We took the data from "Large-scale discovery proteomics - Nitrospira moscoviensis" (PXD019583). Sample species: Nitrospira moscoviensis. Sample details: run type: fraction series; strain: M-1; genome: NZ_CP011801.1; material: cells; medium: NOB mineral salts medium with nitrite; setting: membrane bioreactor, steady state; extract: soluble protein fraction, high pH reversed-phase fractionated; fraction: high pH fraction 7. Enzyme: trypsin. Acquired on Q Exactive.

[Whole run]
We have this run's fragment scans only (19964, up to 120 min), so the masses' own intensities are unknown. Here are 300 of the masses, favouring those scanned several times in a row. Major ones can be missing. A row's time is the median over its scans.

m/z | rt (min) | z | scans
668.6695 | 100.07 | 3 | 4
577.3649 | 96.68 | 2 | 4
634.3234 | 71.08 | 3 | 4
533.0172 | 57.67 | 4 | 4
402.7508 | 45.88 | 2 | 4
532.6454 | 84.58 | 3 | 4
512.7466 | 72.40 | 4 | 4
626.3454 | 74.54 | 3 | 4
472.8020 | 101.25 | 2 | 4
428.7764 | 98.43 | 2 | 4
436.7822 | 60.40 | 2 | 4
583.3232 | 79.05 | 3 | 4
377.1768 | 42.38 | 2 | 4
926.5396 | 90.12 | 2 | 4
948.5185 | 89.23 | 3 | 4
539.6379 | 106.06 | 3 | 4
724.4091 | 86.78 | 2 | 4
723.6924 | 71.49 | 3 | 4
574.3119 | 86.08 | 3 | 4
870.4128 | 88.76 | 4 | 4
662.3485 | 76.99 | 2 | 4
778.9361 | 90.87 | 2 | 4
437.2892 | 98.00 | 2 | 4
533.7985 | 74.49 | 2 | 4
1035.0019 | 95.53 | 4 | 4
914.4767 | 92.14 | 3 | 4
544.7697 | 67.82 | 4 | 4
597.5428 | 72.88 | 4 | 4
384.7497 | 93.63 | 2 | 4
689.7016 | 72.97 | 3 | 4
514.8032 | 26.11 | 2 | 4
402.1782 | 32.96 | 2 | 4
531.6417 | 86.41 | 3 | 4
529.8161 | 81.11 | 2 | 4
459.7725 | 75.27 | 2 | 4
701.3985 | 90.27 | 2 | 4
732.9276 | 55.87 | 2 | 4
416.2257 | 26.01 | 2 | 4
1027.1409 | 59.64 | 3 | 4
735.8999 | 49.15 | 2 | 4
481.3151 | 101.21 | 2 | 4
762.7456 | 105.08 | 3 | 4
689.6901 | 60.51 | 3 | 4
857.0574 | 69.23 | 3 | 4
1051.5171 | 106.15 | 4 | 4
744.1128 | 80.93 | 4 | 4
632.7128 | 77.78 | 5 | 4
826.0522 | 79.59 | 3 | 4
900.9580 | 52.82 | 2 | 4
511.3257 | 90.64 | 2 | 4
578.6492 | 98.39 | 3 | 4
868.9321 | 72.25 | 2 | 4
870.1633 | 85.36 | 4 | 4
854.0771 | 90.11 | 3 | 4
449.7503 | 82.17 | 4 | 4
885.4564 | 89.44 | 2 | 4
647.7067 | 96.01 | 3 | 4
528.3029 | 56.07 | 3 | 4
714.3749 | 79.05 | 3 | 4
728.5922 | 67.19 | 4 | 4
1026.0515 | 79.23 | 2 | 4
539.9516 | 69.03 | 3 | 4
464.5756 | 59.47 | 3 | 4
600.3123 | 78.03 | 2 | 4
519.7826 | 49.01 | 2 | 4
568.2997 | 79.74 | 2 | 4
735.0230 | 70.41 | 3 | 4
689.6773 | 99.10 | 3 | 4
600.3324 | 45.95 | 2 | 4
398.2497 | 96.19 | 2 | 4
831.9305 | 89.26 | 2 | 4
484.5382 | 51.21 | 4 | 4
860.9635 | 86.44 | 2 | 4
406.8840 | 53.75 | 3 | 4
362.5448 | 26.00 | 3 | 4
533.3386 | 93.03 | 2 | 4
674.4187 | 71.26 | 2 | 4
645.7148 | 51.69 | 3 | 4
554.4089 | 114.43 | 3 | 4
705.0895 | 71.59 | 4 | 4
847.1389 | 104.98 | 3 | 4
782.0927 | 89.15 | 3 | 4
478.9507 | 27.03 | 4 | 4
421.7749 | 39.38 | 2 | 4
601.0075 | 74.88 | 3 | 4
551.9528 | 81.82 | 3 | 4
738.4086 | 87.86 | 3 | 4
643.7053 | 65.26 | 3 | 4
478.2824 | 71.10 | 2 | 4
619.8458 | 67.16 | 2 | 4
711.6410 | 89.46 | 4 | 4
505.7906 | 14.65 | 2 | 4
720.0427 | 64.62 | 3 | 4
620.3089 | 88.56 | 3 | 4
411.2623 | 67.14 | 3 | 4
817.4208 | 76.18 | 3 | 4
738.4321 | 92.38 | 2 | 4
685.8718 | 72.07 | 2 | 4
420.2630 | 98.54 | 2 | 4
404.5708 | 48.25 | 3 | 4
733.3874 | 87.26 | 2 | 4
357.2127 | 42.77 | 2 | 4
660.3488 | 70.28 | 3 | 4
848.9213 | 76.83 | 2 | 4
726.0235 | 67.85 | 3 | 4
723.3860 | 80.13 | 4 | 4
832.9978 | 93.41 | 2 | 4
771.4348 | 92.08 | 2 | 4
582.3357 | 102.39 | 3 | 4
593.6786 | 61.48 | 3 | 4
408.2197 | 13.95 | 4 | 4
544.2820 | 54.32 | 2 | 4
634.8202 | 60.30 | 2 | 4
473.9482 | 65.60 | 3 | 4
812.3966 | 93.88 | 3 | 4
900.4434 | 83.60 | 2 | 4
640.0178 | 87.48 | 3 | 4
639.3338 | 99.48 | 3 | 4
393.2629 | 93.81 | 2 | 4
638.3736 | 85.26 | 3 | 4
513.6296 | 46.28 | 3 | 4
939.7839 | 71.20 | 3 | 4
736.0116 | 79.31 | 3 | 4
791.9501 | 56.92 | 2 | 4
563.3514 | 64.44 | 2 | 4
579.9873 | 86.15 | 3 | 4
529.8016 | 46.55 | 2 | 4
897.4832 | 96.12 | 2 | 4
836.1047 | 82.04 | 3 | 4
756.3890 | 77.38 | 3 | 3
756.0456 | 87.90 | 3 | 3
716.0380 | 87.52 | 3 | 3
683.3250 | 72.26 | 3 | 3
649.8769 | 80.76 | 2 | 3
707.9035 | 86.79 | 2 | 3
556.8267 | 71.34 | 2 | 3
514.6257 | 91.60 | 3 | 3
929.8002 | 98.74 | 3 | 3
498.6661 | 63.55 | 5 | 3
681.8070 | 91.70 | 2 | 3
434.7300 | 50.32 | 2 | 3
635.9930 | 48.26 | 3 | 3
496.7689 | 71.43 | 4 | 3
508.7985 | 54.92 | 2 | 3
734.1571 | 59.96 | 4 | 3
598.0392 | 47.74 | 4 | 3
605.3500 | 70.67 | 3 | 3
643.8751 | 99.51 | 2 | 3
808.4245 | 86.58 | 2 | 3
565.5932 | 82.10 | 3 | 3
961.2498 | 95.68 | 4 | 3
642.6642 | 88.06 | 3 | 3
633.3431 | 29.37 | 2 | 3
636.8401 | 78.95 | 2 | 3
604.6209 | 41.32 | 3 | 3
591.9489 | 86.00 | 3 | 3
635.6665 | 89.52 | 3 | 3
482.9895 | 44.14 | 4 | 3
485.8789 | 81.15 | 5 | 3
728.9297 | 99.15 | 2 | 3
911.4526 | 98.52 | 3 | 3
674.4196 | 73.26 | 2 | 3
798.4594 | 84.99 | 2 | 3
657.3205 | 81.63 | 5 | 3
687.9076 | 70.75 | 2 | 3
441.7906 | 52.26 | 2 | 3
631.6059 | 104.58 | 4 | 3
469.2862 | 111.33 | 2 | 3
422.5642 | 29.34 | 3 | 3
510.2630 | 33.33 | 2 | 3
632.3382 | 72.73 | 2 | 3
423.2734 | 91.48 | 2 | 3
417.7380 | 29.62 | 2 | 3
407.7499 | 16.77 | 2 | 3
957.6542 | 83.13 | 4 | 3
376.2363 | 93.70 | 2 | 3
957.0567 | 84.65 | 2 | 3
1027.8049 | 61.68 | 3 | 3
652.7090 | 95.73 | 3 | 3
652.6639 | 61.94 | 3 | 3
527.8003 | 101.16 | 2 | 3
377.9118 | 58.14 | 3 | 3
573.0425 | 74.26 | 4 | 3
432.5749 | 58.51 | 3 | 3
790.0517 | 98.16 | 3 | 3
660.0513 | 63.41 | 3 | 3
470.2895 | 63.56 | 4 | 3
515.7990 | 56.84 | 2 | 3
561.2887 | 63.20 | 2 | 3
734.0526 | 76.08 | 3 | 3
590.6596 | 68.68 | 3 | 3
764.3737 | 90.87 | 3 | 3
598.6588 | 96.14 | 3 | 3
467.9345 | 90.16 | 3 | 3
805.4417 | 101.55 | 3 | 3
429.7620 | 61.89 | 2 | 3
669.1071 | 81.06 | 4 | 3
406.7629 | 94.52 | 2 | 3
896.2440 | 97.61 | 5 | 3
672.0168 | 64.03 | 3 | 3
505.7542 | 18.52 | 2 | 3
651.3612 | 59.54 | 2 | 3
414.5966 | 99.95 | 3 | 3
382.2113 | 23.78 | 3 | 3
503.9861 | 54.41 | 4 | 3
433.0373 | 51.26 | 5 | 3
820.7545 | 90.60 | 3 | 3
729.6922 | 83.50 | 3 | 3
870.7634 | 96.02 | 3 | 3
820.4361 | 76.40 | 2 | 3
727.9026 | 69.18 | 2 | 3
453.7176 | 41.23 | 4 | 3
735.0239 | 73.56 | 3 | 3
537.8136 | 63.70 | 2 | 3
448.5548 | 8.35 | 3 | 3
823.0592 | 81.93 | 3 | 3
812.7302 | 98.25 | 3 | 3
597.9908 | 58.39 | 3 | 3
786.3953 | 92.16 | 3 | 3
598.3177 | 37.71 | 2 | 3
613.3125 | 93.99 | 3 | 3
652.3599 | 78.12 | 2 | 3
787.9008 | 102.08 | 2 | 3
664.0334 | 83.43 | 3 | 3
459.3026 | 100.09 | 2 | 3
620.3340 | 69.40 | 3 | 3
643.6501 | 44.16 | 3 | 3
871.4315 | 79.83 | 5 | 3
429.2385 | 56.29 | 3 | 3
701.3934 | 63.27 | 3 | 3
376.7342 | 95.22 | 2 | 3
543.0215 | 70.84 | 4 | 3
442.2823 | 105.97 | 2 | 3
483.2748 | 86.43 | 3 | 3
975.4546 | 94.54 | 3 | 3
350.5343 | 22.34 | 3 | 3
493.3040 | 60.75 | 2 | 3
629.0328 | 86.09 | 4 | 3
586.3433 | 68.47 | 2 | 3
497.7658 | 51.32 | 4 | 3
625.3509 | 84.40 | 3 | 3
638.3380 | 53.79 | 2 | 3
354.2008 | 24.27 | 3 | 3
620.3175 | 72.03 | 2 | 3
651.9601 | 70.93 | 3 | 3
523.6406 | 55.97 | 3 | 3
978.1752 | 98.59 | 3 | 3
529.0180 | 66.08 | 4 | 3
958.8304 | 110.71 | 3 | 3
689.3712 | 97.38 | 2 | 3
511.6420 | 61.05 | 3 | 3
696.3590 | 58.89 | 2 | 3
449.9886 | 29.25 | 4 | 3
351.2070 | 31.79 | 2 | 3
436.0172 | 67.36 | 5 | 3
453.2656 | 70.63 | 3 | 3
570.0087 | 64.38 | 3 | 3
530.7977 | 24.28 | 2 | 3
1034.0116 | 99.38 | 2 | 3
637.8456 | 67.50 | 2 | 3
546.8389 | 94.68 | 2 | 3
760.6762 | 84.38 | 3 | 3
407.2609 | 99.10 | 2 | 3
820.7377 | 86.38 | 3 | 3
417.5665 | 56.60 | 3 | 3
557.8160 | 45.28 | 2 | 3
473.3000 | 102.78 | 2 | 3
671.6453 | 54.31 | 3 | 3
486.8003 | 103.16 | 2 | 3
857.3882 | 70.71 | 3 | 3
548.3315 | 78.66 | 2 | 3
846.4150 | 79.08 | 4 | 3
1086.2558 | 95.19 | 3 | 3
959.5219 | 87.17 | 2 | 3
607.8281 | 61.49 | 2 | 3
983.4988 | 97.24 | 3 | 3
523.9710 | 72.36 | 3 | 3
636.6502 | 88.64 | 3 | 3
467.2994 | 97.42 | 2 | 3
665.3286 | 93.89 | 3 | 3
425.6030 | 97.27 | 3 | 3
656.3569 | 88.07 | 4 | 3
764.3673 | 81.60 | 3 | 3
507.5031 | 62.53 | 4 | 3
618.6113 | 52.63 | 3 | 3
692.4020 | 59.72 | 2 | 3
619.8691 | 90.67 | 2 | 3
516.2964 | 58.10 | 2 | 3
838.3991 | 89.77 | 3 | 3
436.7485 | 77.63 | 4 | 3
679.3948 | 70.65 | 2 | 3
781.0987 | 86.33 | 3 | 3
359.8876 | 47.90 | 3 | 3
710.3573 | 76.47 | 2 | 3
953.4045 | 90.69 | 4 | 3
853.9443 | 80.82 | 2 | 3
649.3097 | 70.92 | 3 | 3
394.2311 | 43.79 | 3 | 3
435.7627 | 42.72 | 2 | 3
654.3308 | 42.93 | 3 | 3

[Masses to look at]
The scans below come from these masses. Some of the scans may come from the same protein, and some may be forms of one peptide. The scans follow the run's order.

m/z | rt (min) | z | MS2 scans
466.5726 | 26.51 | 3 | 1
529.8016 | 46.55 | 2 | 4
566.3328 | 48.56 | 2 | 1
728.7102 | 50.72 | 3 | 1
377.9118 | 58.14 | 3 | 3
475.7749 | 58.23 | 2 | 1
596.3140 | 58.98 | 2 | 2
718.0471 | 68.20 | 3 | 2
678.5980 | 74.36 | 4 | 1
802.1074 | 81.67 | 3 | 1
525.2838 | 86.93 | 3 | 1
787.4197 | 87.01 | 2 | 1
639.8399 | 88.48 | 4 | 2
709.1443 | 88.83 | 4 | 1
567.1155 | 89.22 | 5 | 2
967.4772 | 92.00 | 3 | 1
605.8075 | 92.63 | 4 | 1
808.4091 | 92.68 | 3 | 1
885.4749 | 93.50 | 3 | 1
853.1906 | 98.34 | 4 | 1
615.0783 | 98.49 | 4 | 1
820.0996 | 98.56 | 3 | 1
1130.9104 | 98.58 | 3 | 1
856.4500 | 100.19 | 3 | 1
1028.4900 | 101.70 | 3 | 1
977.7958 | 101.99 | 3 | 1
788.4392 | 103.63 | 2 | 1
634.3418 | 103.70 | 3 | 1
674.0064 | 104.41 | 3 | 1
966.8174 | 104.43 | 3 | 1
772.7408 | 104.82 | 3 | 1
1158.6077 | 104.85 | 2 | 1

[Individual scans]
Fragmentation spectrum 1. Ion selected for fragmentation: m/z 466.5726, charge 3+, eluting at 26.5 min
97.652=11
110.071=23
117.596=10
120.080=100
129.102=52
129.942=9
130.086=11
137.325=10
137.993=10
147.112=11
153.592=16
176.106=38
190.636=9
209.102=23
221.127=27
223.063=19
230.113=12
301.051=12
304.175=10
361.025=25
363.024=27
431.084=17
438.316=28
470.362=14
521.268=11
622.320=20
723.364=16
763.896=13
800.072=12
Leading candidate: FTQQGLTTMKDK
Chance of being right: 90%
Lower-ranked matches: n/a
Protein: GYD family protein (NITMOv2_0430, A0A0K2G7B1)
Peaks accounted for:
120.080	immonium F
129.102	y1-18
130.086	y1-17
147.112	y1
221.127	a2
521.268	y4
622.320	y5
723.364	y6

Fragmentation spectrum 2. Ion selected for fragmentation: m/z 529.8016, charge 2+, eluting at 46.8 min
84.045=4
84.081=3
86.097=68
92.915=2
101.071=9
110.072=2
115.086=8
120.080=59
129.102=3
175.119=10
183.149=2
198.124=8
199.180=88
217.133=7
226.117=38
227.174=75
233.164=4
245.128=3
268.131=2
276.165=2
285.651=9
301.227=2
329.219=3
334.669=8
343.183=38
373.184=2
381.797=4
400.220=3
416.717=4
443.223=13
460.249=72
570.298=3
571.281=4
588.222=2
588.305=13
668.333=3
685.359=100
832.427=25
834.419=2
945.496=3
Leading candidate: LLFPQPSTR
Chance of being right: 99%
Lower-ranked matches: n/a
Protein: 2-amino-4-hydroxy-6-hydroxymethyldihydropteridine pyrophosphokinase (folK, A0A0K2G7E5)
Peaks accounted for:
84.045	immonium Q-17
86.097	immonium L/I
101.071	immonium Q
120.080	immonium F
175.119	y1
198.124	PQ-28 internal
199.180	a2
217.133	FP-28 internal
226.117	PQ internal
227.174	b2
245.128	FP internal
276.165	y2
285.651	y5-18^2+
334.669	y6-17^2+
343.183	y6^2+
373.184	FPQ internal
416.717	y7^2+
443.223	y4-17
460.249	y4
570.298	y5-18
571.281	y5-17
588.305	y5
668.333	y6-17
685.359	y6
832.427	y7

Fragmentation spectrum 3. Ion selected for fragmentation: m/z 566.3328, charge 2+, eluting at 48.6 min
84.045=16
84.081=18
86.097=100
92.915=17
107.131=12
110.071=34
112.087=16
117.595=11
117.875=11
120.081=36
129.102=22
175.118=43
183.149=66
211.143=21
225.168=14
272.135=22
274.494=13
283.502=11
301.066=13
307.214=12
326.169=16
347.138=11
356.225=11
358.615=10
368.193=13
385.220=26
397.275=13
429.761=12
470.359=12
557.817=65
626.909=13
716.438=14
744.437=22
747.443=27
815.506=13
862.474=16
Leading candidate: RLDVFLVNR
Chance of being right: 99%
Lower-ranked matches: n/a
Protein: Pseudouridine synthase (ylyB, A0A0K2G730)
Peaks accounted for:
86.097	immonium L/I
112.087	immonium R-17
120.081	immonium F
175.118	y1
272.135	y2-17
368.193	b3-17
385.220	b3
557.817	precursor-17^2+
716.438	a6
744.437	b6
747.443	y6
862.474	y7

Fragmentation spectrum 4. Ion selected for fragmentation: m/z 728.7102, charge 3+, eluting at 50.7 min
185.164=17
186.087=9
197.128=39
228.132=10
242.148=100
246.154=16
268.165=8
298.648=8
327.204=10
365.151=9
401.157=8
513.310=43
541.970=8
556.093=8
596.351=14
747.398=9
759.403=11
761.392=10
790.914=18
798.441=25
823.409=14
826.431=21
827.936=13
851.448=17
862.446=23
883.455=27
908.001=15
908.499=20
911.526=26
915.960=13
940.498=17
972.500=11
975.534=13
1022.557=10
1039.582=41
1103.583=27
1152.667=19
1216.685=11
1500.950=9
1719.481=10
Leading candidate: AAVLNASM[Oxidation]GHIQITTM[Oxidation]PAVAR
Chance of being right: 90%
Lower-ranked matches: n/a
Protein: GYD family protein (NITMOv2_0430, A0A0K2G7B1)
Peaks accounted for:
242.148	b3
246.154	y2
268.165	PAV internal
327.204	VLN internal
513.310	y5
596.351	y6-64
761.392	y7
798.441	y8-64
862.446	y8
911.526	y9-64
975.534	y9
1039.582	y10-64
1103.583	y10
1152.667	y11-64

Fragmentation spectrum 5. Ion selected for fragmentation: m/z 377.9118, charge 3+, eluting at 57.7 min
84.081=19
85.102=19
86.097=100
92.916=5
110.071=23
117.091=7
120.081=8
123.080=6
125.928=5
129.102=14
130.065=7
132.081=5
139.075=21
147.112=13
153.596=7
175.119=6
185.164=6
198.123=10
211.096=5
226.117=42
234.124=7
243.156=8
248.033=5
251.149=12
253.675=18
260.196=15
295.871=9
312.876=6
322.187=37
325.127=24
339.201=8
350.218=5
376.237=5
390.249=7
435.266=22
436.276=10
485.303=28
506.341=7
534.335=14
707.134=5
Leading candidate: ALHLVLPQLK
Chance of being right: 99%
Lower-ranked matches: n/a
Protein: Glyceraldehyde-3-phosphate dehydrogenase (gapA, A0A0K2G8Y1)
Peaks accounted for:
84.081	immonium K-17
86.097	immonium L/I
110.071	immonium H
129.102	y1-18
147.112	y1
198.123	PQ-28 internal
226.117	PQ internal
243.156	y4^2+
251.149	LH internal
260.196	y2
322.187	b3
339.201	LPQ internal
350.218	HLV internal
435.266	b4
485.303	y4
506.341	a5
534.335	b5

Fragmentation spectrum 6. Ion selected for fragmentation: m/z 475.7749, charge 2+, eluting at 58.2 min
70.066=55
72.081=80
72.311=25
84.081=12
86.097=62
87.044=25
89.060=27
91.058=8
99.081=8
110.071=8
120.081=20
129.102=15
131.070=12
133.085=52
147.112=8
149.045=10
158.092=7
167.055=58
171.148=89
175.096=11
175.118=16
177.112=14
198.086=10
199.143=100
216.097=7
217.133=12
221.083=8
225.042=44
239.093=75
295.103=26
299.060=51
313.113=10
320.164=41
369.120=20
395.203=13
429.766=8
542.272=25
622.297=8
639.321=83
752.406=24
Leading candidate: VVLPFGYR
Chance of being right: 99%
Lower-ranked matches: n/a
Protein: IrrE N-terminal-like domain-containing protein (NITMOv2_4414, A0A0K2GIU4)
Peaks accounted for:
70.066	immonium P
72.081	immonium V
86.097	immonium L/I
120.081	immonium F
158.092	y1-17
171.148	a2
175.118	y1
199.143	b2
320.164	y5^2+
395.203	y3
542.272	y4
622.297	y5-17
639.321	y5
752.406	y6

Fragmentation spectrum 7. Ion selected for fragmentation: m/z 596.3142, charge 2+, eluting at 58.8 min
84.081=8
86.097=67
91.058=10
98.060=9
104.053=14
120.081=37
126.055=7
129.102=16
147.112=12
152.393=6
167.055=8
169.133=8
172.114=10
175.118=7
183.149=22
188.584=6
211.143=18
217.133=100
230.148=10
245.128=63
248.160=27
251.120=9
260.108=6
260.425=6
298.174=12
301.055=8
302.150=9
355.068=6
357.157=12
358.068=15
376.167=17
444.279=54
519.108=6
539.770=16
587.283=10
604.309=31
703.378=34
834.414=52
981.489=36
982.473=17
Leading candidate: IPFMVC[Carbamidomethyl]PVTK
Chance of being right: 99%
Lower-ranked matches: n/a
Protein: Formyltetrahydrofolate deformylase (purU, A0A0K2G6V3)
Peaks accounted for:
84.081	immonium K-17
86.097	immonium L/I
104.053	immonium M
120.081	immonium F
129.102	y1-18
147.112	y1
183.149	a2
211.143	b2
217.133	PF-28 internal
230.148	y2-18
245.128	PF internal
248.160	y2
298.174	PVT internal
357.157	VC[Carbamidomethyl]P internal
376.167	PFM internal
444.279	y4
539.770	y9^2+
587.283	y5-17
604.309	y5
703.378	y6
834.414	y7
981.489	y8

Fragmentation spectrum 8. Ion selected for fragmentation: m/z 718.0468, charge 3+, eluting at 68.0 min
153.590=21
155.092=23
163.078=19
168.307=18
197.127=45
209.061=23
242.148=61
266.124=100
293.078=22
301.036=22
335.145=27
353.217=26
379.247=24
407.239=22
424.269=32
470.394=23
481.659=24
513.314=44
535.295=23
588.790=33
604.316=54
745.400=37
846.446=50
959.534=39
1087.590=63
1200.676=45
Leading candidate: AAVLNASMGHIQITTMPAVAR
Chance of being right: 90%
Lower-ranked matches: n/a
Protein: GYD family protein (NITMOv2_0430, A0A0K2G7B1)
Peaks accounted for:
242.148	b3
513.314	y5
535.295	y10-18^2+
588.790	b12-17^2+
745.400	y7
846.446	y8
959.534	y9
1087.590	y10
1200.676	y11

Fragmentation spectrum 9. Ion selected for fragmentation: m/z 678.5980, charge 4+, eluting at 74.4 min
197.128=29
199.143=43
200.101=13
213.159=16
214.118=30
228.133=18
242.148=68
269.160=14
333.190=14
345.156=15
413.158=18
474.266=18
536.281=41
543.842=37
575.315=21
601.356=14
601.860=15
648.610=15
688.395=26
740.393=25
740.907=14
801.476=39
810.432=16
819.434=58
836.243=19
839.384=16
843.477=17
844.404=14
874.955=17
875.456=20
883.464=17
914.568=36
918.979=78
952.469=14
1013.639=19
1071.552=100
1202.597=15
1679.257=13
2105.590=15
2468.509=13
Leading candidate: AAVLNASMGHIQITTMPAVARDEWK picked at isotope +1
Chance of being right: 60%
Lower-ranked matches: other - 40%
Protein: GYD family protein (NITMOv2_0430, A0A0K2G7B1), if the peptide is right
Peaks accounted for:
242.148	b3
333.190	y2
413.158	SMGH internal
536.281	y9^2+
952.469	b10
1071.552	y9
1202.597	y10

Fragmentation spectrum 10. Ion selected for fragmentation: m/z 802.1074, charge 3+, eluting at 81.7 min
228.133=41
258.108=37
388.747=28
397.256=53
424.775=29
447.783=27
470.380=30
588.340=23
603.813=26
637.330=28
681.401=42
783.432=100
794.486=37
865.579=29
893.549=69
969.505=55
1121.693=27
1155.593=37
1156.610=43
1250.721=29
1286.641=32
Leading candidate: EKRPAVIVVQEWWGLTDHIK
Chance of being right: 90%
Lower-ranked matches: n/a
Protein: Dienelactone hydrolase-like enzyme (NITMOv2_1414, A0A0K2GA41)
Peaks accounted for:
228.133	VQ internal
258.108	QE internal
388.747	b7-18^2+
397.256	y3
681.401	b6
783.432	y7
794.486	b7
893.549	b8
969.505	y8
1155.593	y9

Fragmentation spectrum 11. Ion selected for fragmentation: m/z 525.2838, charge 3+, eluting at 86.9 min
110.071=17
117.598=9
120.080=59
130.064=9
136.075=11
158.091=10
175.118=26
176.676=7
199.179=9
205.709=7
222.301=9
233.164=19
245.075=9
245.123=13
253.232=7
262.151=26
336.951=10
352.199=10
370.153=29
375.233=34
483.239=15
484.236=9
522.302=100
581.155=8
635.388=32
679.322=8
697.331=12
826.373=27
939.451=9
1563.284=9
Leading candidate: MTHIVDELLFLSR
Chance of being right: 99%
Lower-ranked matches: n/a
Protein: histidine kinase (cztS, A0A0K2G7R8)
Peaks accounted for:
110.071	immonium H
120.080	immonium F
158.091	y1-17
175.118	y1
245.075	DE internal
245.123	y2-17
262.151	y2
352.199	THI internal
370.153	b3
375.233	y3
483.239	b4
522.302	y4
635.388	y5
679.322	b6-18
697.331	b6
826.373	b7
939.451	b8

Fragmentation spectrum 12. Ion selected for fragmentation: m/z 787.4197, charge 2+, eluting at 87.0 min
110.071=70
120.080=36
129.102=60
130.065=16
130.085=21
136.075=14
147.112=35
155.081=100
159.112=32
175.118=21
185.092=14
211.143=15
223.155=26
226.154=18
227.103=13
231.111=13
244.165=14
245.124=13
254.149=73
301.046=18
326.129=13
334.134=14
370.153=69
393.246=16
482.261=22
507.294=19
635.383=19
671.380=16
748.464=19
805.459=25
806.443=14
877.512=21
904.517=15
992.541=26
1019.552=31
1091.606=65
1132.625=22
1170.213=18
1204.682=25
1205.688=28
Same neutral mass as scan 11, in a different charge state and at about the same time. Shared peaks include that scan's b3, y1 and y5.
Leading candidate: MTHIVDELLFLSR
Chance of being right: 99%
Lower-ranked matches: n/a
Protein: histidine kinase (cztS, A0A0K2G7R8)
Peaks accounted for:
110.071	immonium H
120.080	immonium F
175.118	y1
245.124	y2-17
370.153	b3
635.383	y5
671.380	y11^2+
748.464	y6
877.512	y7
992.541	y8
1091.606	y9
1204.682	y10
1205.688	y10 iso1

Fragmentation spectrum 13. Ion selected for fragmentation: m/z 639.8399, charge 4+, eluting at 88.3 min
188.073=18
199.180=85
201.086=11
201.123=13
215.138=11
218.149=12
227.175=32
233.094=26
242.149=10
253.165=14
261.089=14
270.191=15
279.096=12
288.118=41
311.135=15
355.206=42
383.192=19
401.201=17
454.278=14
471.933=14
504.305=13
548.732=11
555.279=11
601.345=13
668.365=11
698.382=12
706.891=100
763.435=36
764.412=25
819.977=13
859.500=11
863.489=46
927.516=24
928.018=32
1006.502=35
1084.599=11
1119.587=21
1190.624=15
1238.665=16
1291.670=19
Leading candidate: MEQAEIQSLLPHRYPFLLVDR picked at isotope +1
Chance of being right: 90%
Lower-ranked matches: n/a
Protein: 3-hydroxyacyl-[acyl-carrier-protein] dehydratase FabZ (fabZ, A0A0K2GGH0)
Peaks accounted for:
233.094	a2
261.089	b2
504.305	LPHR internal
698.382	y11-17^2+
706.891	y11^2+
763.435	y12^2+
819.977	y13^2+
859.500	y7
863.489	y14^2+
927.516	y15^2+
928.018	y15^2+ iso1

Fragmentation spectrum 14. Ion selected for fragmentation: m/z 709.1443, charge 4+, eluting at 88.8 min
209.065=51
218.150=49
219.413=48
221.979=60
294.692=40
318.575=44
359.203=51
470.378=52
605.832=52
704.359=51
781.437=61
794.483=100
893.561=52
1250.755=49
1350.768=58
Leading candidate: EKRPAVIVVQEWWGLTDHIKDIAK picked at isotope +2
Chance of being right: 55%
Lower-ranked matches: other - 45%
Protein: Dienelactone hydrolase-like enzyme (NITMOv2_1414, A0A0K2GA41), if the peptide is right
Peaks accounted for:
218.150	y2
605.832	y11^2+
794.483	b7
893.561	b8

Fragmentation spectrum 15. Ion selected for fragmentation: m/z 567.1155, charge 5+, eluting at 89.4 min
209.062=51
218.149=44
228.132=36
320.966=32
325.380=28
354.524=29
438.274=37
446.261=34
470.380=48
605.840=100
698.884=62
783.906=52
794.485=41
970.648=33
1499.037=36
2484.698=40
Leading candidate: EKRPAVIVVQEWWGLTDHIKDIAK
Chance of being right: 60%
Lower-ranked matches: other - 40%
Protein: Dienelactone hydrolase-like enzyme (NITMOv2_1414, A0A0K2GA41), if the peptide is right
Peaks accounted for:
218.149	y2
228.132	VQ internal
438.274	b8-18^2+
446.261	y4
605.840	y11^2+
698.884	y12^2+
794.485	b7

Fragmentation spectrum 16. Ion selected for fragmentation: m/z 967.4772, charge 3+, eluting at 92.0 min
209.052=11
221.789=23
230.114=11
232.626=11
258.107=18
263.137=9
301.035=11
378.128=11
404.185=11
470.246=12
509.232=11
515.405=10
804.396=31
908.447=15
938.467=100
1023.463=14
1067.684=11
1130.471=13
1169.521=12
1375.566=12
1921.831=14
Leading candidate: EAGFQEVYVPPAAGDSGAALGAALWHSAR picked at isotope +2
Chance of being right: 60%
Lower-ranked matches: other - 40%
Protein: Carbamoyltransferase (NITMOv2_3683, A0A0K2GGI8), if the peptide is right
Peaks accounted for:
230.114	a3
258.107	b3
263.137	VY internal
470.246	y4
509.232	PPAAGD internal
938.467	y20^2+
1023.463	b9

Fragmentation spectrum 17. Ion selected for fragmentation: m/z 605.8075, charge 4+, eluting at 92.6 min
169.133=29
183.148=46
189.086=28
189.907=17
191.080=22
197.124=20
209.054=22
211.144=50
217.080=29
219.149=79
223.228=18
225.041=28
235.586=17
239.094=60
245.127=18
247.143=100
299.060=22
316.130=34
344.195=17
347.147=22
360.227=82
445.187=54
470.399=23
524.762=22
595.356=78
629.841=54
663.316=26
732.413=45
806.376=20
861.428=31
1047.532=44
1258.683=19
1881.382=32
Leading candidate: FVLMPMSELDPLWEHPTLHK
Chance of being right: 90%
Lower-ranked matches: n/a
Protein: 2-amino-4-hydroxy-6-hydroxymethyldihydropteridine pyrophosphokinase (folK, A0A0K2G7E5)
Peaks accounted for:
219.149	a2
247.143	b2
316.130	PMS internal
360.227	b3
595.356	y5
732.413	y6
1047.532	y8

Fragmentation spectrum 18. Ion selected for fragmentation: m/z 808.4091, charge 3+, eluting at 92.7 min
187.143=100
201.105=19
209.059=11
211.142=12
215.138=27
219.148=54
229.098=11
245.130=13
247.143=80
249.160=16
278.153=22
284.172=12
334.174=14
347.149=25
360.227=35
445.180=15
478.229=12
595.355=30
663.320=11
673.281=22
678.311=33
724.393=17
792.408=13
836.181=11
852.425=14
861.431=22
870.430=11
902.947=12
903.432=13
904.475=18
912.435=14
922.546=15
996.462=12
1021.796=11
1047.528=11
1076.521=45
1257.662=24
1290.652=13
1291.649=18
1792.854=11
Leading candidate: FVLMPMSELDPLWEHPTLHK picked at isotope +3
Chance of being right: 90%
Lower-ranked matches: n/a
Protein: 2-amino-4-hydroxy-6-hydroxymethyldihydropteridine pyrophosphokinase (folK, A0A0K2G7E5)
Peaks accounted for:
219.148	a2
247.143	b2
284.172	y2
360.227	b3
595.355	y5
663.320	PLWEH internal
673.281	PMSELD internal
1047.528	y8
1257.662	y10

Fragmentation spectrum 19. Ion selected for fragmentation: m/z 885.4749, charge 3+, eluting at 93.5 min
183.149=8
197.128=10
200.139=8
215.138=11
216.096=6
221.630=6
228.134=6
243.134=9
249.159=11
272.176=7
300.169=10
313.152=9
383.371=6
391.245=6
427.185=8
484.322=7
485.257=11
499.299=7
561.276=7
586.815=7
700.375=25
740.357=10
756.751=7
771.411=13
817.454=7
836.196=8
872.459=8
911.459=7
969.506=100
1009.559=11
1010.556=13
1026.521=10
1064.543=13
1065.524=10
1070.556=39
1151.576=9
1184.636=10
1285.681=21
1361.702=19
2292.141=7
Leading candidate: ELLKEPIADYLWLTPTAGSGPVQR
Chance of being right: 90%
Lower-ranked matches: n/a
Protein: Haem-binding uptake Tiki superfamily ChaN domain-containing protein (NITMOv2_0262, A0A0K2G6V1)
Peaks accounted for:
197.128	PV internal
200.139	VQ-28 internal
215.138	a2
216.096	AGS internal
228.134	VQ internal
243.134	b2
272.176	LW-28 internal
300.169	LW internal
485.257	y10^2+
499.299	y4
586.815	b10^2+
700.375	y7
771.411	y8
872.459	y9
969.506	y10
1009.559	b9
1010.556	b9 iso1
1070.556	y11

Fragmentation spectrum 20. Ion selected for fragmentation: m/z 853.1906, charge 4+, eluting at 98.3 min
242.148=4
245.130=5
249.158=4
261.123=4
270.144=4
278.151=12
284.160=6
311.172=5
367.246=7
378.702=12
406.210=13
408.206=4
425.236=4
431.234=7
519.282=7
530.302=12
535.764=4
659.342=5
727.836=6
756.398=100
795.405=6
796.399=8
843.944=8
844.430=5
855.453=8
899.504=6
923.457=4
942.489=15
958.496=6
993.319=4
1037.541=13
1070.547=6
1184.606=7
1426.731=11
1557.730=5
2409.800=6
Leading candidate: LM[Oxidation]NTLKQEDGLNDLSATVTYLQSVPEVNAAR picked at isotope +3
Chance of being right: 80%
Lower-ranked matches: LM[Oxidation]NTLKQEDGLN[Deamidated]DLSATVTYLQSVPEVNAAR picked at isotope +2 - 5%; other - 15%
Protein: Dienelactone hydrolase-like enzyme (NITMOv2_1414, A0A0K2GA41)
Peaks accounted for (best match):
242.148	LQ internal
261.123	b2
284.160	SVP internal
378.702	y7^2+
425.236	VPEV internal
431.234	y4
530.302	y5
659.342	y6
756.398	y7
855.453	y8
942.489	y9
1070.547	y10

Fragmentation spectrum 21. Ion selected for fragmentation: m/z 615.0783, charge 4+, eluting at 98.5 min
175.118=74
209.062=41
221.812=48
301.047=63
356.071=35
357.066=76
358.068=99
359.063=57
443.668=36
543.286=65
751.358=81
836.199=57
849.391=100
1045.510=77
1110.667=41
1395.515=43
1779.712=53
Leading candidate: DVHHALEILGLTLPVTSEDLER
Chance of being right: 60%
Lower-ranked matches: other - 40%
Protein: HEPN domain-containing protein (NITMOv2_1730, A0A0K2GB27), if the peptide is right
Peaks accounted for:
175.118	y1
543.286	b10^2+
849.391	y7
1045.510	y9

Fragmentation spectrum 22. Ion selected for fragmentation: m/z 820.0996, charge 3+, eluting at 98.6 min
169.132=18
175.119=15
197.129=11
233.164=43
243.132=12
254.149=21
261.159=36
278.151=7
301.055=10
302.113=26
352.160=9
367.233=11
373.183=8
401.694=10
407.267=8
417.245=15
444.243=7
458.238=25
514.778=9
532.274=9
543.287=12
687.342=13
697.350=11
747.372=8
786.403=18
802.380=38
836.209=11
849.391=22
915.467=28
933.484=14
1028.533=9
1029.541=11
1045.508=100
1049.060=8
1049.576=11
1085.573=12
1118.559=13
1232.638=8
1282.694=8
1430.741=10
Leading candidate: DVHHALEILGLTLPVTSEDLER picked at isotope +1
Chance of being right: 90%
Lower-ranked matches: n/a
Protein: HEPN domain-containing protein (NITMOv2_1730, A0A0K2GB27)
Peaks accounted for:
169.132	PV-28 internal
175.119	y1
197.129	PV internal
243.132	LE internal
352.160	b3
401.694	b7^2+
417.245	y3
458.238	b8^2+
514.778	b9^2+
532.274	y4
543.287	b10^2+
802.380	b7
849.391	y7
915.467	b8
1028.533	b9
1029.541	b9 iso1
1045.508	y9
1085.573	b10

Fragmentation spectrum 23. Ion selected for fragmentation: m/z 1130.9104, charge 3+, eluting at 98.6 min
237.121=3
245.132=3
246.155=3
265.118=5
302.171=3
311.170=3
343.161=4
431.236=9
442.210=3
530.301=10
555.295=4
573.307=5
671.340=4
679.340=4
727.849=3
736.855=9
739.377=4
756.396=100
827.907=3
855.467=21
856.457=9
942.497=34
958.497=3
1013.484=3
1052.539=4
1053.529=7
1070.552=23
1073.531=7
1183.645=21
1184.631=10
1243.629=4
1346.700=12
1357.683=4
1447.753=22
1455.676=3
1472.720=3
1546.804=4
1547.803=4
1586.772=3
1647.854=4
Leading candidate: LMNTLKQEDGLNDLSATVTYLQSVPEVNAAR
Chance of being right: 99%
Lower-ranked matches: n/a
Protein: Dienelactone hydrolase-like enzyme (NITMOv2_1414, A0A0K2GA41)
Peaks accounted for:
237.121	TY-28 internal
245.132	b2
246.155	y2
265.118	TY internal
302.171	TVT internal
343.161	LND internal
431.236	y4
442.210	b4-18
530.301	y5
555.295	b5-18
573.307	b5
679.340	b12^2+
727.849	b13-18^2+
736.855	b13^2+
739.377	y7-17
756.396	y7
827.907	b15-18^2+
855.467	y8
942.497	y9
958.497	b8
1052.539	y10-18
1053.529	y10-17
1070.552	y10
1073.531	b9
1183.645	y11
1243.629	b11
1346.700	y12
1357.683	b12
1447.753	y13
1455.676	b13-17
1472.720	b13
1546.804	y14
1547.803	y14 iso1
1647.854	y15

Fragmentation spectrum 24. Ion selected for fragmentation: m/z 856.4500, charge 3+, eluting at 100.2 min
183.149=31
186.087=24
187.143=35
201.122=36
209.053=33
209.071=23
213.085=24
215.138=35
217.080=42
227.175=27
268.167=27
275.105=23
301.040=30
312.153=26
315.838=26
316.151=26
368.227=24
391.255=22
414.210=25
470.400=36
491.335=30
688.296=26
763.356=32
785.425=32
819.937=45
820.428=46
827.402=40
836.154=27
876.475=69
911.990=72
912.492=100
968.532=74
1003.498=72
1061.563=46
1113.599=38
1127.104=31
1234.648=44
Leading candidate: TDVEWLALGNLLVERPDNVRGEA picked at isotope +1
Chance of being right: 90%
Lower-ranked matches: n/a
Protein: Carbamoyltransferase (NITMOv2_3683, A0A0K2GGI8)
Peaks accounted for:
217.080	b2
316.151	b3
414.210	y4-18
819.937	y15^2+
876.475	y16^2+
911.990	y17^2+
912.492	y17^2+ iso1
968.532	y18^2+
1061.563	y19^2+

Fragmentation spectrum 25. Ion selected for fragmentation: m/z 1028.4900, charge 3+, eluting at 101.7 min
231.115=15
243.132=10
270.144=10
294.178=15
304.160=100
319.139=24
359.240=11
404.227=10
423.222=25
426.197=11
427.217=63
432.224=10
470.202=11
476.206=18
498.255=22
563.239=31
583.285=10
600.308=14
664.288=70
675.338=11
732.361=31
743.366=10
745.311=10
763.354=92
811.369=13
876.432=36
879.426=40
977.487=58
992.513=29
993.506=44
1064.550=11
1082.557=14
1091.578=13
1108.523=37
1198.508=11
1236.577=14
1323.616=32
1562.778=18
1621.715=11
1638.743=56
Leading candidate: GFNIESLSVAPTLDPSMSQMTIVTSGDER picked at isotope +1
Chance of being right: 90%
Lower-ranked matches: n/a
Protein: Acetolactate synthase small subunit (ilvH, A0A0K2G8V2)
Peaks accounted for:
243.132	IE internal
270.144	APT internal
304.160	y2
319.139	b3
404.227	a4
427.217	PTLD internal
432.224	b4
476.206	y4
563.239	y5
664.288	y6
743.366	b7-18
763.354	y7
811.369	y15-17^2+
876.432	y8
977.487	y9
1108.523	y10
1236.577	y11
1323.616	y12
1621.715	y15-17
1638.743	y15

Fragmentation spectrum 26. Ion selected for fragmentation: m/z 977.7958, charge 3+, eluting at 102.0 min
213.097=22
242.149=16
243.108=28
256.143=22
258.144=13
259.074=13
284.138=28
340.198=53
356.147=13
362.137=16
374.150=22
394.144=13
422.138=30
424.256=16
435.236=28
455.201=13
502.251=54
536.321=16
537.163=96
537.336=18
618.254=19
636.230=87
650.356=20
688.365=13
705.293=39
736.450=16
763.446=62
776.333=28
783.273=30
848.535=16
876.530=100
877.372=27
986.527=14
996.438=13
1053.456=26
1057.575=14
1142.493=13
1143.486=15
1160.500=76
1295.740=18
Leading candidate: NQMLPTLSFQGTM[Oxidation]GLAGLGGDYADSVNR picked at isotope +2
Chance of being right: 45%
Lower-ranked matches: other - 55%
Protein: Putative Outer membrane efflux protein (NITMOv2_3577, A0A0K2GGL0), if the peptide is right
Peaks accounted for:
243.108	b2
374.150	b3
996.438	y9
1053.456	y10

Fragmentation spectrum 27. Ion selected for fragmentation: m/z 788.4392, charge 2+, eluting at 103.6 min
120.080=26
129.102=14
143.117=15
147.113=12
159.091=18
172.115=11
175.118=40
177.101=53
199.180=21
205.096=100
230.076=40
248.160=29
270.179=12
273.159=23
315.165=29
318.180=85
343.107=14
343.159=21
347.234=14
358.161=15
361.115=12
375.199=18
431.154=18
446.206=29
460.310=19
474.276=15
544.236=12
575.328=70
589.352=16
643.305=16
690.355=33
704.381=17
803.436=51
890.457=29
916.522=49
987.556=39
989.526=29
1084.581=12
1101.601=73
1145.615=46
Leading candidate: GFLIGVVWDELVTK
Chance of being right: 99%
Lower-ranked matches: n/a
Protein: PilZ domain-containing protein (NITMOv2_4057, A0A0K2GHP2)
Peaks accounted for:
120.080	immonium F
129.102	y1-18
147.113	y1
159.091	immonium W
177.101	a2
205.096	b2
248.160	y2
270.179	IGV internal
318.180	b3
358.161	DEL internal
431.154	WDE internal
460.310	y4
544.236	WDEL internal
589.352	y5
704.381	y6
890.457	y7
989.526	y8
1145.615	y10

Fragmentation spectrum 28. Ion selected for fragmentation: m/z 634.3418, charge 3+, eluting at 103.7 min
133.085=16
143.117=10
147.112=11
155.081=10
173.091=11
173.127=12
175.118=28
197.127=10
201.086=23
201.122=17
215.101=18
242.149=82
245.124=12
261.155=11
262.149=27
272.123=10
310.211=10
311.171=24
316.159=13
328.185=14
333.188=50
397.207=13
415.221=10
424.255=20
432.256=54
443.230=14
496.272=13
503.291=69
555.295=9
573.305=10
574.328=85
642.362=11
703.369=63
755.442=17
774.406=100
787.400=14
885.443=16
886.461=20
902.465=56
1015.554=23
Leading candidate: AGIMSIVDVLQAEAAVASR
Chance of being right: 99%
Lower-ranked matches: n/a
Protein: Putative Outer membrane efflux protein (NITMOv2_3577, A0A0K2GGL0)
Peaks accounted for:
173.091	AE-28 internal
173.127	SI-28 internal
175.118	y1
201.086	AE internal
201.122	SI internal
215.101	VD internal
242.149	b3
245.124	y2-17
262.149	y2
272.123	AEA internal
316.159	y3-17
328.185	IVD internal
333.188	y3
432.256	y4
503.291	y5
555.295	b6-18
573.305	b6
574.328	y6
703.369	y7
774.406	y8
787.400	b8
885.443	y9-17
886.461	b9
902.465	y9
1015.554	y10

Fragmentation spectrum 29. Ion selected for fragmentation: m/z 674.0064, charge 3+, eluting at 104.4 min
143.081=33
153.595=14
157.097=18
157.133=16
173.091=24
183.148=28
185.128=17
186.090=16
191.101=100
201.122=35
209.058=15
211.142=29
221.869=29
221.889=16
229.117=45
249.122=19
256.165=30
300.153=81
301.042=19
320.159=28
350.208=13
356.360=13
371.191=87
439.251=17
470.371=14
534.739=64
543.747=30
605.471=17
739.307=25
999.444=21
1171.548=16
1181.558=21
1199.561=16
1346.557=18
Leading candidate: AALDLPPEYDHFLSLFTA
Chance of being right: 60%
Lower-ranked matches: other - 40%
Protein: Uncharacterized protein (NITMOv2_0428, A0A0K2G7L1), if the peptide is right
Peaks accounted for:
143.081	b2
173.091	y2-18
191.101	y2
256.165	b3
300.153	ALD internal
320.159	y3-18
371.191	b4
439.251	LDLP internal
739.307	PPEYDH internal

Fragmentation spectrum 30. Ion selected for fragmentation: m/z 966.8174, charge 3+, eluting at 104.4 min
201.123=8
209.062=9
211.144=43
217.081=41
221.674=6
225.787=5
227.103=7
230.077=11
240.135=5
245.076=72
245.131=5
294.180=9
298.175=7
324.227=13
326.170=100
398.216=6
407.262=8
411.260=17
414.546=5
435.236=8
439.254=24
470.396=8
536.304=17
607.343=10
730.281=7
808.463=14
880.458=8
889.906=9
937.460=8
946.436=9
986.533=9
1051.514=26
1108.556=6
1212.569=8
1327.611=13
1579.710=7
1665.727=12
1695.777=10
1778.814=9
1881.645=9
Leading candidate: DELPIDIPLIISNHDTC[Carbamidomethyl]ASWAELFK picked at isotope +1
Chance of being right: 99%
Lower-ranked matches: n/a
Protein: Formyltetrahydrofolate deformylase (purU, A0A0K2G6V3)
Peaks accounted for:
201.123	IS internal
211.144	LP internal
217.081	a2
245.076	b2
294.180	y2
324.227	LPI internal
326.170	PID internal
407.262	y3
439.254	LPID internal
536.304	y4
607.343	y5
880.458	y7
889.906	y15^2+
946.436	y16^2+
1051.514	y18^2+
1212.569	y10
1327.611	y11
1665.727	y14
1778.814	y15

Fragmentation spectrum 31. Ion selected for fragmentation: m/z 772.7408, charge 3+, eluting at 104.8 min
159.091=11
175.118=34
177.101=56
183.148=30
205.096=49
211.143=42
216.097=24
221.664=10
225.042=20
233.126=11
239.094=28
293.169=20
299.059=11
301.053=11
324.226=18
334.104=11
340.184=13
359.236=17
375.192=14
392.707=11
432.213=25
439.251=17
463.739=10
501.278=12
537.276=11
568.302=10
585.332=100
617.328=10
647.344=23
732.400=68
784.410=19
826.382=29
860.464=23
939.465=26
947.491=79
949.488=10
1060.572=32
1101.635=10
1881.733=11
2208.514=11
Leading candidate: GFLPLIDEEELLSQFPELAR
Chance of being right: 90%
Lower-ranked matches: n/a
Protein: histidine kinase (cztS, A0A0K2G7R8)
Peaks accounted for:
175.118	y1
177.101	a2
183.148	LP-28 internal
205.096	b2
211.143	LP internal
216.097	SQ internal
293.169	y5^2+
324.226	LPL internal
340.184	PEL internal
359.236	y3
439.251	PLID internal
568.302	y5-17
585.332	y5
732.400	y6
860.464	y7
947.491	y8
1060.572	y9

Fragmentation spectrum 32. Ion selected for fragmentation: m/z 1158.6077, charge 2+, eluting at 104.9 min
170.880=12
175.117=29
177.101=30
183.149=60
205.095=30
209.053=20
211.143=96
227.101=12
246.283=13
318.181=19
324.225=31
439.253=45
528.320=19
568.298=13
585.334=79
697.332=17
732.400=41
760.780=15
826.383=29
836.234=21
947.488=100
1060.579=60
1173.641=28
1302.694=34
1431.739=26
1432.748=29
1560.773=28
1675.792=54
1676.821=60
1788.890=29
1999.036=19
The same neutral mass as scan 31, in a different charge state and at about the same time. The peaks in common include scan 31's b2, y1, y5, y6, y8 and y9.
Leading candidate: GFLPLIDEEELLSQFPELAR
Chance of being right: 99%
Lower-ranked matches: n/a
Protein: histidine kinase (cztS, A0A0K2G7R8)
Peaks accounted for:
175.117	y1
177.101	a2
183.149	LP-28 internal
205.095	b2
211.143	LP internal
227.101	PE internal
318.181	b3
324.225	LPL internal
439.253	PLID internal
528.320	b5
568.298	y5-17
585.334	y5
697.332	PLIDEE internal
732.400	y6
947.488	y8
1060.579	y9
1173.641	y10
1302.694	y11
1431.739	y12
1432.748	y12 iso1
1560.773	y13
1675.792	y14
1788.890	y15
1999.036	y17

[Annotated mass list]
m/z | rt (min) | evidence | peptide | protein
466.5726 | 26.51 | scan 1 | FTQQGLTTMKDK | GYD family protein (A0A0K2G7B1)
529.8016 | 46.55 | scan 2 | LLFPQPSTR | folK
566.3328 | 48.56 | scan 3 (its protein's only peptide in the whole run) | RLDVFLVNR | ylyB (rests on one peptide)
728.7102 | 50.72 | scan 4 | AAVLNASM[Oxidation]GHIQITTM[Oxidation]PAVAR | GYD family protein (A0A0K2G7B1)
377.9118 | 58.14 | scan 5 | ALHLVLPQLK | gapA
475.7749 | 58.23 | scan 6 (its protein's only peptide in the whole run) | VVLPFGYR | IrrE N-terminal-like domain-containing protein (A0A0K2GIU4) (rests on one peptide)
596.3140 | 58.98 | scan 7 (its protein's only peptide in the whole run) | IPFMVC[Carbamidomethyl]PVTK | purU (rests on one peptide)
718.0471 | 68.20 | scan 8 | AAVLNASMGHIQITTMPAVAR | GYD family protein (A0A0K2G7B1)
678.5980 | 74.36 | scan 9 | AAVLNASMGHIQITTMPAVARDEWK picked at isotope +1 (uncertain) | GYD family protein (A0A0K2G7B1), if the peptide is right
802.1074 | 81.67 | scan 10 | EKRPAVIVVQEWWGLTDHIK | Dienelactone hydrolase-like enzyme (A0A0K2GA41)
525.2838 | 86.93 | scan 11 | MTHIVDELLFLSR | cztS
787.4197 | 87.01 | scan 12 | MTHIVDELLFLSR | cztS
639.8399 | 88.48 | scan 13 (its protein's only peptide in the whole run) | MEQAEIQSLLPHRYPFLLVDR picked at isotope +1 | fabZ (rests on one peptide)
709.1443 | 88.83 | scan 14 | EKRPAVIVVQEWWGLTDHIKDIAK picked at isotope +2 (uncertain) | Dienelactone hydrolase-like enzyme (A0A0K2GA41), if the peptide is right
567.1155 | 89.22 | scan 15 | EKRPAVIVVQEWWGLTDHIKDIAK (uncertain) | Dienelactone hydrolase-like enzyme (A0A0K2GA41), if the peptide is right
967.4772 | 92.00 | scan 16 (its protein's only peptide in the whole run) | EAGFQEVYVPPAAGDSGAALGAALWHSAR picked at isotope +2 (uncertain) | Carbamoyltransferase (A0A0K2GGI8), if the peptide is right (rests on one peptide)
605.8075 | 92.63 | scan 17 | FVLMPMSELDPLWEHPTLHK | folK
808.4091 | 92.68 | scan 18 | FVLMPMSELDPLWEHPTLHK picked at isotope +3 | folK
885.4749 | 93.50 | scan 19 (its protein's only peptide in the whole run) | ELLKEPIADYLWLTPTAGSGPVQR | Haem-binding uptake Tiki superfamily ChaN domain-containing protein (A0A0K2G6V1) (rests on one peptide)
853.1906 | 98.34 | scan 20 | LM[Oxidation]NTLKQEDGLNDLSATVTYLQSVPEVNAAR picked at isotope +3 (uncertain) | Dienelactone hydrolase-like enzyme (A0A0K2GA41)
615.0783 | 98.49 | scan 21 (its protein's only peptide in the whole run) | DVHHALEILGLTLPVTSEDLER (uncertain) | HEPN domain-containing protein (A0A0K2GB27), if the peptide is right (rests on one peptide)
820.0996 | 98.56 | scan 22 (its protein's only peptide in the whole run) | DVHHALEILGLTLPVTSEDLER picked at isotope +1 | HEPN domain-containing protein (A0A0K2GB27) (rests on one peptide)
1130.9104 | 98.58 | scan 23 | LMNTLKQEDGLNDLSATVTYLQSVPEVNAAR | Dienelactone hydrolase-like enzyme (A0A0K2GA41)
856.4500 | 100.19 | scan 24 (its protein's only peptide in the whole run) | TDVEWLALGNLLVERPDNVRGEA picked at isotope +1 | Carbamoyltransferase (A0A0K2GGI8) (rests on one peptide)
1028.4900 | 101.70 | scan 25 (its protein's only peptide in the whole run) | GFNIESLSVAPTLDPSMSQMTIVTSGDER picked at isotope +1 | ilvH (rests on one peptide)
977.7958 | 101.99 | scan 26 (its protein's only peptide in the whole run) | NQMLPTLSFQGTM[Oxidation]GLAGLGGDYADSVNR picked at isotope +2 (only a guess) | Putative Outer membrane efflux protein (A0A0K2GGL0), if the peptide is right (rests on one peptide)
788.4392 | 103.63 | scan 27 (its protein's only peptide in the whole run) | GFLIGVVWDELVTK | PilZ domain-containing protein (A0A0K2GHP2) (rests on one peptide)
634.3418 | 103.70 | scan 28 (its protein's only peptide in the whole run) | AGIMSIVDVLQAEAAVASR | Putative Outer membrane efflux protein (A0A0K2GGL0) (rests on one peptide)
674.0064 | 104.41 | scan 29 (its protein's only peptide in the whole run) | AALDLPPEYDHFLSLFTA (uncertain) | Uncharacterized protein (A0A0K2G7L1), if the peptide is right (rests on one peptide)
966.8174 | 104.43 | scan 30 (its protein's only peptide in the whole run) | DELPIDIPLIISNHDTC[Carbamidomethyl]ASWAELFK picked at isotope +1 | purU (rests on one peptide)
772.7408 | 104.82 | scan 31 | GFLPLIDEEELLSQFPELAR | cztS
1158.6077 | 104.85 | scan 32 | GFLPLIDEEELLSQFPELAR | cztS

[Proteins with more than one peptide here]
- Scans 1, 4 and 8: 2 peptides of GYD family protein (NITMOv2_0430, A0A0K2G7B1). These scans cover residues 10-21 and 67-87 of its 101 residues. Scan 9 may belong here too.
- Scans 2, 17 and 18: 2 peptides of 2-amino-4-hydroxy-6-hydroxymethyldihydropteridine pyrophosphokinase (folK, A0A0K2G7E5). These scans cover residues 127-146 and 163-171 of its 184 residues.
- Scans 7 and 30: 2 peptides of Formyltetrahydrofolate deformylase (purU, A0A0K2G6V3). These scans cover residues 116-150 of its 289 residues.
- Scans 10, 20 and 23: 2 peptides of Dienelactone hydrolase-like enzyme (NITMOv2_1414, A0A0K2GA41). These scans cover residues 31-50 and 86-116 of its 235 residues. Scans 14 and 15 may belong here too.
- Scans 11, 12, 31 and 32: 2 peptides of histidine kinase (cztS, A0A0K2G7R8). These scans cover residues 57-76 and 291-303 of its 467 residues.